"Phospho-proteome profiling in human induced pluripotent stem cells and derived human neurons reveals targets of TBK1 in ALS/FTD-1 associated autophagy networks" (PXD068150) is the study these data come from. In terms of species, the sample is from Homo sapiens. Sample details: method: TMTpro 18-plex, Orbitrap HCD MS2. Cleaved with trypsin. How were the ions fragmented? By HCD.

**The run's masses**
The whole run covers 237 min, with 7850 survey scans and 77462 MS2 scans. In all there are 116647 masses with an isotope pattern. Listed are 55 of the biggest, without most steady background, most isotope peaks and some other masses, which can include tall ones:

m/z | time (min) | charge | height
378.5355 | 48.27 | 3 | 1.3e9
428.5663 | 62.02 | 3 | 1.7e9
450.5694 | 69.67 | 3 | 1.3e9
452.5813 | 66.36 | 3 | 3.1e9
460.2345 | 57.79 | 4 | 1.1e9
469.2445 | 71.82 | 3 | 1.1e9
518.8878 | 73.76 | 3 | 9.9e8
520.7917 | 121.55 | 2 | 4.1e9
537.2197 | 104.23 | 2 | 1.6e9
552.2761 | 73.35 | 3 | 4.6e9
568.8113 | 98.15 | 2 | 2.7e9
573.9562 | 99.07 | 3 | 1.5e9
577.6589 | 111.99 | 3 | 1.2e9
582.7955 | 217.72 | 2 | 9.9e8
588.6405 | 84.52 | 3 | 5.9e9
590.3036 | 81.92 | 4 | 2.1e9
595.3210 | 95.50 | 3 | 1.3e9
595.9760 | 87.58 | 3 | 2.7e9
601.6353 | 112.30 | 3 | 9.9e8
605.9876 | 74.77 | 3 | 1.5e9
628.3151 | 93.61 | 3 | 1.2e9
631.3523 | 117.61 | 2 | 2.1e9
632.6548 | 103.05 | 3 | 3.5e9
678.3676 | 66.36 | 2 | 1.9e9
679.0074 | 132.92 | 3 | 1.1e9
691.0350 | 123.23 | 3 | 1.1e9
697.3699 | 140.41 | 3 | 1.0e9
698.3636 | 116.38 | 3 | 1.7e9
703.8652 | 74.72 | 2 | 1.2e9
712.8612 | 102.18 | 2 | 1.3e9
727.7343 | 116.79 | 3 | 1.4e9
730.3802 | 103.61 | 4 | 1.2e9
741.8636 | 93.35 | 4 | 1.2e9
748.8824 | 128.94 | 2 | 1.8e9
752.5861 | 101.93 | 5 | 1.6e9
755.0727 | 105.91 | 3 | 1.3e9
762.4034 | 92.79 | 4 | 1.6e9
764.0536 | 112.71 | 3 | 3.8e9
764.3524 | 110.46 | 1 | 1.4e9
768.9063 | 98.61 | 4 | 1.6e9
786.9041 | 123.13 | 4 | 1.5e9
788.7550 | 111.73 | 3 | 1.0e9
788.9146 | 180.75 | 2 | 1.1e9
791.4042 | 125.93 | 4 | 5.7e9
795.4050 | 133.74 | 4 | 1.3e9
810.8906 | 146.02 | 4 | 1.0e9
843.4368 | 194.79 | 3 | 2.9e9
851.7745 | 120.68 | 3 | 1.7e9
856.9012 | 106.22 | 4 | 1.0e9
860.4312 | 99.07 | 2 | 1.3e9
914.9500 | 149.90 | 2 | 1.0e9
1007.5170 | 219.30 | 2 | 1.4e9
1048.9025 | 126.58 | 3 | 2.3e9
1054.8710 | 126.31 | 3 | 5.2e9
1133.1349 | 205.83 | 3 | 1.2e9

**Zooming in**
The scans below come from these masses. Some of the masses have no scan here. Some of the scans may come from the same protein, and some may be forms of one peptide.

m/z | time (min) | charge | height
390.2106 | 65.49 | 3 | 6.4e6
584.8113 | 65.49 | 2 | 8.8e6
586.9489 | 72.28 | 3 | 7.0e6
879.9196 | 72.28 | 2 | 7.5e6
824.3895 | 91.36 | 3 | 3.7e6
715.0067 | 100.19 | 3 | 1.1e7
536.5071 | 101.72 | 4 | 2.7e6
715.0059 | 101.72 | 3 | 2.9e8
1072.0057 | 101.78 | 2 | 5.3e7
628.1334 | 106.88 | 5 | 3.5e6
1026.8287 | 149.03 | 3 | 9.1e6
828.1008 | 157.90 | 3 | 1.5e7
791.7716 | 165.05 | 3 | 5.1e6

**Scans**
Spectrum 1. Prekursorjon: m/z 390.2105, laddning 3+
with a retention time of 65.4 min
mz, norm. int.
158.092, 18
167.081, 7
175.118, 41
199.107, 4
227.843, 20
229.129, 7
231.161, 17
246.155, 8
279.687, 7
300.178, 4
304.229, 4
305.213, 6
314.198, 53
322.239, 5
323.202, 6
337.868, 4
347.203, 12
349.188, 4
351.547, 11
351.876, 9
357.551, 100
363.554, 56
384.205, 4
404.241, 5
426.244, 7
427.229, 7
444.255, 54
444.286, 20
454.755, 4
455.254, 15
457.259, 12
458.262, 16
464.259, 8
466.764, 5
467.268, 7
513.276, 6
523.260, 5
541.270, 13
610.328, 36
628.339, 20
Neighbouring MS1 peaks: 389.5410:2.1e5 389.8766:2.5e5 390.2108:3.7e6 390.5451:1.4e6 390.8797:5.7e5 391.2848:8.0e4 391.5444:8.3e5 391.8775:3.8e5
Leading candidate: [TMTpro]-RPS[Phospho]PTAR (very strong)
From: Testis-specific gene 10 protein (TSGA10, Q9BZW7)
Matched peaks: {"precursor-H3PO4(3+)": 357.551, "y4": 444.255, "b3-H3PO4(2+)": 314.198, "y1": 175.118, "y6-H3PO4": 610.328, "y1-NH3": 158.092, "b1(2+)": 231.161, "y3": 347.203, "y2": 246.155, "b2(2+)": 279.687, "y4-NH3": 427.229, "y4-H2O": 426.244, "y2-NH3": 229.129, "cleaved tag": 305.213, "y5-H3PO4": 513.276, "precursor-H2O(3+)": 384.205, "internal PT": 199.107}

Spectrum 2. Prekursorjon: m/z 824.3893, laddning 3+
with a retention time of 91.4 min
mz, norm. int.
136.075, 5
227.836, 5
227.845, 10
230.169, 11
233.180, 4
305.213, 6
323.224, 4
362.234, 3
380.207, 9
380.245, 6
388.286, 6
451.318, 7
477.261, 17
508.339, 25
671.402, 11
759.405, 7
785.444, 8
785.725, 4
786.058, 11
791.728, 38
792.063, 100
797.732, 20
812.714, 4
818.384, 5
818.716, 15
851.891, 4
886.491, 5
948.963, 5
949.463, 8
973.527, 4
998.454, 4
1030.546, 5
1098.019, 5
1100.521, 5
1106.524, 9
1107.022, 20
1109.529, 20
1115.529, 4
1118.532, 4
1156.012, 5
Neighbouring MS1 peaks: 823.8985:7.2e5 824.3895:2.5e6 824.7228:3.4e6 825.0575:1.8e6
Leading candidate: [TMTpro]-GN[Deamidated]RGS[Phospho]GGGGGGGGQGSTNYGK[TMTpro] (strong)
From: Isoform 3 of Heterogeneous nuclear ribonucleoprotein A/B (HNRNPAB, Q99729-3)
Matched peaks: {"precursor-H3PO4(3+)+i": 792.063, "precursor-H3PO4(3+)": 791.728, "y2": 508.339, "b2": 477.261, "precursor-NH3(3+)": 818.716, "y3": 671.402, "b5-H3PO4(2+)": 380.207, "y4": 785.444, "y19-H3PO4(2+)+i": 949.463, "y1": 451.318, "b5-H3PO4": 759.405, "cleaved tag": 305.213, "y7": 1030.546, "precursor-H2O(3+)": 818.384, "immonium Y": 136.075, "y5": 886.491, "y19-H3PO4(2+)": 948.963, "b18-H3PO4(2+)": 851.891, "y6": 973.527, "b1": 362.234}

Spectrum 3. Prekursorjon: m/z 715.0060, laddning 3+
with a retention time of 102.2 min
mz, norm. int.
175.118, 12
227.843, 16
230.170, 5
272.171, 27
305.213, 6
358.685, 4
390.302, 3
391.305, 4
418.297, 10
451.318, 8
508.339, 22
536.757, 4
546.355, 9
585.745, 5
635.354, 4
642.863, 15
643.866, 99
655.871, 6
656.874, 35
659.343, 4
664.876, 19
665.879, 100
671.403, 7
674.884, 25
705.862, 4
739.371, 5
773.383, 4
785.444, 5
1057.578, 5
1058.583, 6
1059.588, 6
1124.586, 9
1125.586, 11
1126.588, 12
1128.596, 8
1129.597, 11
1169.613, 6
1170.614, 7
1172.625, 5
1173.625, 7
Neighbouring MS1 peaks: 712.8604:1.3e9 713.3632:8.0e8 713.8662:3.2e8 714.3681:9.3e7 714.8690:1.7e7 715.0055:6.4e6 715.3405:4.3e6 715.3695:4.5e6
Compared with scan 2, this peptide measures about 328.15 Da lighter. Recurring here: that scan's y1, y2, y3 and y4.
Leading candidate: [TMTpro]-GS[Phospho]GGGGGGGGQGSTNYGK[TMTpro] (strong)
From: Isoform 3 of Heterogeneous nuclear ribonucleoprotein A/B (HNRNPAB, Q99729-3)
Matched peaks: {"y2": 508.339, "y1": 451.318, "y3": 671.403, "cleaved tag": 305.213, "y4": 785.444, "b8-H3PO4": 773.383, "b6-H3PO4": 659.343}

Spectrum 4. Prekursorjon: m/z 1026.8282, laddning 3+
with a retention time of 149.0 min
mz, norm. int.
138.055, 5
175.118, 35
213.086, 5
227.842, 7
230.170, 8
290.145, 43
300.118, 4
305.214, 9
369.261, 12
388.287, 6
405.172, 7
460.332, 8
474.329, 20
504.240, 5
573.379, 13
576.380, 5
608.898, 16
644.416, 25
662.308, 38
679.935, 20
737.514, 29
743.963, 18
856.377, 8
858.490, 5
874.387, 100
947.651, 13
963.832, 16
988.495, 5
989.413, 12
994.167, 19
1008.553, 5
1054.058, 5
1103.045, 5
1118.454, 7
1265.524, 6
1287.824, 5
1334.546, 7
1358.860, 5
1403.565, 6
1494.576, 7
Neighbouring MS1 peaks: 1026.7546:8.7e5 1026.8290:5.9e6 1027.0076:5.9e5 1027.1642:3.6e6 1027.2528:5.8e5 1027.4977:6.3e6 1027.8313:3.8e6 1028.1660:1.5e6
Leading candidate: [TMTpro]-K[TMTpro]PLPTAAAQC[Carbamidomethyl]S[Phospho]FEDPDSAVDDR (very strong)
From: Protein unc-13 homolog B (UNC13B, O14795)
Matched peaks: {"y8": 874.387, "y2": 290.145, "y6": 662.308, "y1": 175.118, "b1": 737.514, "b7(2+)": 644.416, "b3(2+)": 474.329, "b8(2+)": 679.935, "precursor-H3PO4(3+)": 994.167, "b9(2+)": 743.963, "b6(2+)": 608.898, "b5(2+)": 573.379, "b3": 947.651, "b1(2+)": 369.261, "y9": 989.413, "cleaved tag": 305.214, "y8-H2O": 856.377, "y13-H3PO4": 1494.576, "y12-H3PO4": 1334.546, "y10": 1118.454, "y3": 405.172, "y11": 1265.524, "b14(2+)": 1103.045, "b14-H3PO4(2+)": 1054.058, "b8": 1358.860, "b7": 1287.824, "b11-H3PO4(2+)": 858.490, "internal DP": 213.086, "y4": 504.240, "internal PDS": 300.118}

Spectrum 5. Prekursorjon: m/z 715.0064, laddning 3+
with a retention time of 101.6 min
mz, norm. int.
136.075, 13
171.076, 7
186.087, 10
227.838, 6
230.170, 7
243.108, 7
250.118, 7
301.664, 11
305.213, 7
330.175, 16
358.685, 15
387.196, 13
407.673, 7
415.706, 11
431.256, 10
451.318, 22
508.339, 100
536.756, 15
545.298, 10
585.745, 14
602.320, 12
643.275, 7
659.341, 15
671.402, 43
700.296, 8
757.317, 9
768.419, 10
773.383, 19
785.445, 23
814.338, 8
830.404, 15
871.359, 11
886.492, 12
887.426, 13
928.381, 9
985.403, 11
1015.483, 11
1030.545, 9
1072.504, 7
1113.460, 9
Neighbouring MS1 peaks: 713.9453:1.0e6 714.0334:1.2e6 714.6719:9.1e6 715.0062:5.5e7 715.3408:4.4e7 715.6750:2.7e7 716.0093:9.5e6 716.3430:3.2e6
The same precursor as scan 3. Shared peaks include that scan's y1, y2, y3 and y4.
Leading candidate: [TMTpro]-GS[Phospho]GGGGGGGGQGSTNYGK[TMTpro] (very strong)
From: Isoform 3 of Heterogeneous nuclear ribonucleoprotein A/B (HNRNPAB, Q99729-3)
Matched peaks: {"y2": 508.339, "y3": 671.402, "y4": 785.445, "y1": 451.318, "b8-H3PO4": 773.383, "b6-H3PO4": 659.341, "b9-H3PO4": 830.404, "immonium Y": 136.075, "b10-H3PO4": 887.426, "y5": 886.492, "b5-H3PO4": 602.320, "b11-H3PO4": 1015.483, "b8": 871.359, "b10": 985.403, "b2-H3PO4": 431.256, "internal GQ": 186.087, "b4-H3PO4": 545.298, "y4-NH3": 768.419, "b6": 757.317, "b11": 1113.460, "b9": 928.381, "y7": 1030.545, "b7": 814.338, "b5": 700.296, "b4": 643.275, "internal GGQ": 243.108, "b12-H3PO4": 1072.504, "cleaved tag": 305.213}

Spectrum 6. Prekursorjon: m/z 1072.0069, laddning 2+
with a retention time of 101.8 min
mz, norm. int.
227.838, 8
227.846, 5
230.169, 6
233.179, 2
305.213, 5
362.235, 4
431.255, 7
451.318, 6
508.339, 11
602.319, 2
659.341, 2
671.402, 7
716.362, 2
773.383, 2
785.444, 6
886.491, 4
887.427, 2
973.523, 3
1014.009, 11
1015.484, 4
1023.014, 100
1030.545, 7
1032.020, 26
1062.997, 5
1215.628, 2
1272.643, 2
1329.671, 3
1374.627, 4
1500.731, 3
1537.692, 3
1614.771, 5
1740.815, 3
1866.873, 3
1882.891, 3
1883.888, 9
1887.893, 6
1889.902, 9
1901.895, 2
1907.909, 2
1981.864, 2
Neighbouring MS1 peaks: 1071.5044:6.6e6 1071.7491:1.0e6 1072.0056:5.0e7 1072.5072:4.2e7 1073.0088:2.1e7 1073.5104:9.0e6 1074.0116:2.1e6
The same neutral mass as scan 5, at another charge and at about the same time. The peaks in common include scan 5's y1, y2, y3, y4, y5 and y7.
Leading candidate: [TMTpro]-GS[Phospho]GGGGGGGGQGSTNYGK[TMTpro] (very strong)
From: Isoform 3 of Heterogeneous nuclear ribonucleoprotein A/B (HNRNPAB, Q99729-3)
Matched peaks: {"precursor-H3PO4(2+)": 1023.014, "y2": 508.339, "b2-H3PO4": 431.255, "y3": 671.402, "y7": 1030.545, "y1": 451.318, "y4": 785.444, "precursor-H2O(2+)": 1062.997, "y16": 1614.771, "cleaved tag": 305.213, "y5": 886.491, "b11-H3PO4": 1015.484, "b1": 362.235, "b15-H3PO4": 1374.627, "b16-H3PO4": 1537.692, "y14": 1500.731, "y11": 1329.671, "y6": 973.523, "b10-H3PO4": 887.427, "y10": 1272.643, "b7-H3PO4": 716.362, "b8-H3PO4": 773.383, "y9": 1215.628, "b6-H3PO4": 659.341, "b5-H3PO4": 602.319}

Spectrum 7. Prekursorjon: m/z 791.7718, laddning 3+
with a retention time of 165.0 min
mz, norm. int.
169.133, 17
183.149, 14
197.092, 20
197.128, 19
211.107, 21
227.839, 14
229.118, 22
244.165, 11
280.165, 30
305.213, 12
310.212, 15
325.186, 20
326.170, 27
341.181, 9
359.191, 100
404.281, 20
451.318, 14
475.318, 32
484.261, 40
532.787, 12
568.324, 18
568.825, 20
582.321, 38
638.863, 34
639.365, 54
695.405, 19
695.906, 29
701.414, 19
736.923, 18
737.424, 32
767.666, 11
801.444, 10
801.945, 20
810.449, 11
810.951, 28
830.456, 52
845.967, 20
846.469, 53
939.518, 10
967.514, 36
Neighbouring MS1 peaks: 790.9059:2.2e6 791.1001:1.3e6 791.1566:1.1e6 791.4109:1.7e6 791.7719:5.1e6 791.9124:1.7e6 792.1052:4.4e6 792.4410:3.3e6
Leading candidate: [TMTpro]-AVESRTTDLLTDWEK[TMTpro] as its M+1 isotope (very weak)
From: Cytoplasmic dynein 1 heavy chain 1 (DYNC1H1, Q14204), if the peptide is right
Matched peaks: {"b9(2+)": 639.365, "b5-NH3": 830.456, "b2": 475.318, "b11-H2O(2+)": 737.424, "b10(2+)": 695.906, "y1": 451.318, "cleaved tag": 305.213}

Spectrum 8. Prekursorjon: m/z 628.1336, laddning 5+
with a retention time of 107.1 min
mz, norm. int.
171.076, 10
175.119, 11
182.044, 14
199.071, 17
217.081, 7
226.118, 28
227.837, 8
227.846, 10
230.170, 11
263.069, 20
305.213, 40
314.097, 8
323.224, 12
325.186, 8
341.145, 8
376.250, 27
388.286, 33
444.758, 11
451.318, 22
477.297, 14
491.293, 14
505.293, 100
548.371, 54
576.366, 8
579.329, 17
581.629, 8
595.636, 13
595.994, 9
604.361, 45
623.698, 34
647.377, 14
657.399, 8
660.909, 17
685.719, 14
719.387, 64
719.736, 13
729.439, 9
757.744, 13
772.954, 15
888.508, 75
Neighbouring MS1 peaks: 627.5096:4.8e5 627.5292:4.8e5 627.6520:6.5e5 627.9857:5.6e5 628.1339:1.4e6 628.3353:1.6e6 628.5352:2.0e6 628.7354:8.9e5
Leading candidate: [TMTpro]-AEVDM[Oxidation]DTDAPQVSHK[TMTpro]PGGEPK[TMTpro] (very strong)
From: Cytoplasmic dynein 1 heavy chain 1 (DYNC1H1, Q14204)
Matched peaks: {"b2": 505.293, "y6": 888.508, "b4": 719.387, "y2": 548.371, "b3": 604.361, "cleaved tag": 305.213, "y12(3+)": 623.698, "internal PQ": 226.118, "b1": 376.250, "y1": 451.318, "internal DM[Oxidation]": 263.069, "y7(2+)": 660.909, "internal DT-H2O": 199.071, "y9(2+)": 772.954, "y14(3+)": 685.719, "a2": 477.297, "y13(3+)": 647.377, "y16(3+)": 757.744, "y6(2+)": 444.758, "y8(2+)": 729.439, "internal SHK[TMTpro]": 657.399, "internal PQV": 325.186, "internal PGGE": 341.145, "a3": 576.366, "internal DT": 217.081}

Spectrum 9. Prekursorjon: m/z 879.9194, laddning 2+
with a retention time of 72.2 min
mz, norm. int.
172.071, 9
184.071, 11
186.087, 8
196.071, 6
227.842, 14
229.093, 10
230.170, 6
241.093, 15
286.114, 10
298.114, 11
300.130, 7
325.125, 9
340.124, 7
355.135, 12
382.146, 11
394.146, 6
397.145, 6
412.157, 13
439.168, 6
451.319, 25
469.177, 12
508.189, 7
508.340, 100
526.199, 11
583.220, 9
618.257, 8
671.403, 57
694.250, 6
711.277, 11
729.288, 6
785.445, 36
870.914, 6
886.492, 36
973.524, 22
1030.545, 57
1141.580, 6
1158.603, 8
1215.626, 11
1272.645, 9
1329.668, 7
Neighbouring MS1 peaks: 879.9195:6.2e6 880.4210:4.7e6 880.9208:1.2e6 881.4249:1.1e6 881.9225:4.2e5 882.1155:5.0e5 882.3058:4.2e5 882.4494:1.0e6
Compared with scan 3, the neutral mass is about 384.17 Da lighter. Recurring here: scan 3's y1, y2, y3 and y4.
Leading candidate: GSGGGGGGGGQGSTNYGK[TMTpro] (very strong)
From: Isoform 3 of Heterogeneous nuclear ribonucleoprotein A/B (HNRNPAB, Q99729-3)
Matched peaks: {"y2": 508.340, "y7": 1030.545, "y3": 671.403, "y5": 886.492, "y4": 785.445, "y1": 451.319, "y6": 973.524, "b4-H2O": 241.093, "b7-H2O": 412.157, "b8-H2O": 469.177, "b6-H2O": 355.135, "b5-H2O": 298.114, "b11-H2O": 711.277, "y9": 1215.626, "b3-H2O": 184.071, "b9-H2O": 526.199, "internal GGGG": 229.093, "internal GGG": 172.071, "b10-H2O": 583.220, "y10": 1272.645, "internal GQ": 186.087, "y8": 1158.603, "y11": 1329.668, "internal GGGQ": 300.130, "b11": 729.288, "y8-NH3": 1141.580, "precursor-H2O(2+)": 870.914}

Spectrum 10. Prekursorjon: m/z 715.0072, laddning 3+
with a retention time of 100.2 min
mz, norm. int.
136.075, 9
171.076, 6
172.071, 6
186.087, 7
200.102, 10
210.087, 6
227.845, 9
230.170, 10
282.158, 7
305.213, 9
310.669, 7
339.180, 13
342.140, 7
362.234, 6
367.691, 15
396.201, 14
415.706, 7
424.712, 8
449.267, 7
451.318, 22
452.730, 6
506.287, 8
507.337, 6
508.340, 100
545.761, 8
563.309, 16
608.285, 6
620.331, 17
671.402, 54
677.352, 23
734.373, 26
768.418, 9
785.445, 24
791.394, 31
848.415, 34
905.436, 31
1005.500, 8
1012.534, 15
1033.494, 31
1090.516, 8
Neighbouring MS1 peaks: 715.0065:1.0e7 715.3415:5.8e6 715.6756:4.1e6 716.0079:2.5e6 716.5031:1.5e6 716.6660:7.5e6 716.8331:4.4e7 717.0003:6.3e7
Same neutral mass as scan 6, in a different charge state, but 2 min earlier. A modification may sit on another residue here, which would move the fragments between the two sites. Shared peaks include scan 6's b1, y1, y2, y3 and y4.
Leading candidate: [TMTpro]-GSGGGGGGGGQGS[Phospho]TNYGK[TMTpro] (moderate); [TMTpro]-GSGGGGGGGGQGST[Phospho]NYGK[TMTpro] (very weak)
From: Isoform 3 of Heterogeneous nuclear ribonucleoprotein A/B (HNRNPAB, Q99729-3)
Matched peaks (best match): {"y2": 508.340, "y3": 671.402, "b9": 848.415, "b10": 905.436, "b8": 791.394, "b11": 1033.494, "b7": 734.373, "y4": 785.445, "b6": 677.352, "y1": 451.318, "b5": 620.331, "b4": 563.309, "y7-H3PO4": 1012.534, "cleaved tag": 305.213, "immonium Y": 136.075, "y4-NH3": 768.418, "a11": 1005.500, "b3": 506.287, "b12": 1090.516, "b2": 449.267, "internal GQ": 186.087, "b1": 362.234, "internal GGG": 172.071}

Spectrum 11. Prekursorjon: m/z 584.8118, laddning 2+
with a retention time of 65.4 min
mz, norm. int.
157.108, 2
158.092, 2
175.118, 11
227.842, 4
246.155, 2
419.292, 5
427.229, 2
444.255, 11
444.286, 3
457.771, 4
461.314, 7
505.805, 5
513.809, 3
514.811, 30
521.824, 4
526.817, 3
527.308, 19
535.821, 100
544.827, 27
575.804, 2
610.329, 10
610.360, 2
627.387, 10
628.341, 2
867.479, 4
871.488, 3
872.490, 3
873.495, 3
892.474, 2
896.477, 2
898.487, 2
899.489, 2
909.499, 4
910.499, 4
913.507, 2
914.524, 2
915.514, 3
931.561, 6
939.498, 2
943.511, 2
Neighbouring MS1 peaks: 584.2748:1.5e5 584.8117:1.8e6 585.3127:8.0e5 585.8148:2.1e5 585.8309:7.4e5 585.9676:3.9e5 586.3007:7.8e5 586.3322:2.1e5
The same neutral mass as scan 1, at another charge and at about the same time. The peaks in common include scan 1's y1, y2 and y4.
Leading candidate: [TMTpro]-RPS[Phospho]PTAR (very strong)
From: Testis-specific gene 10 protein (TSGA10, Q9BZW7)
Matched peaks: {"precursor-H3PO4(2+)": 535.821, "y1": 175.118, "y4": 444.255, "b3-H3PO4": 627.387, "y6-H3PO4": 610.329, "b1": 461.314, "y2": 246.155, "y1-NH3": 158.092, "precursor-H2O(2+)": 575.804, "y4-NH3": 427.229, "y1-H2O": 157.108}

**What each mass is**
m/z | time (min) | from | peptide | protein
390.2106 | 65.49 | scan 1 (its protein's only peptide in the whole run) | [TMTpro]-RPS[Phospho]PTAR | TSGA10 (rests on one peptide)
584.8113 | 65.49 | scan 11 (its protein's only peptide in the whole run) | [TMTpro]-RPS[Phospho]PTAR | TSGA10 (rests on one peptide)
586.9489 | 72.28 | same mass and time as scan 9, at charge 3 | GSGGGGGGGGQGSTNYGK[TMTpro] | HNRNPAB
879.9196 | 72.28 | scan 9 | GSGGGGGGGGQGSTNYGK[TMTpro] | HNRNPAB
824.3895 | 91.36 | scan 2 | [TMTpro]-GN[Deamidated]RGS[Phospho]GGGGGGGGQGSTNYGK[TMTpro] | HNRNPAB
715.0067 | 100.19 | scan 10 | [TMTpro]-GSGGGGGGGGQGS[Phospho]TNYGK[TMTpro] (site uncertain) | HNRNPAB
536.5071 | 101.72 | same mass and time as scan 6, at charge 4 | [TMTpro]-GS[Phospho]GGGGGGGGQGSTNYGK[TMTpro] | HNRNPAB
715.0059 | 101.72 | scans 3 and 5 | [TMTpro]-GS[Phospho]GGGGGGGGQGSTNYGK[TMTpro] | HNRNPAB
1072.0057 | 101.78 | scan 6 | [TMTpro]-GS[Phospho]GGGGGGGGQGSTNYGK[TMTpro] | HNRNPAB
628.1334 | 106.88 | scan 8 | [TMTpro]-AEVDM[Oxidation]DTDAPQVSHK[TMTpro]PGGEPK[TMTpro] | DYNC1H1
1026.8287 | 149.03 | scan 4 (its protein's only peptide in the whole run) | [TMTpro]-K[TMTpro]PLPTAAAQC[Carbamidomethyl]S[Phospho]FEDPDSAVDDR | UNC13B (rests on one peptide)
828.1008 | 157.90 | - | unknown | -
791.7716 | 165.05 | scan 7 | [TMTpro]-AVESRTTDLLTDWEK[TMTpro] as its M+1 isotope (only a guess) | DYNC1H1, if the peptide is right

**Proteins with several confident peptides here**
- Scans 2, 3, 5, 6, 9 and 10: 2 peptides of Isoform 3 of Heterogeneous nuclear ribonucleoprotein A/B (HNRNPAB, Q99729-3). These scans cover residues 251-271 of its 285 residues.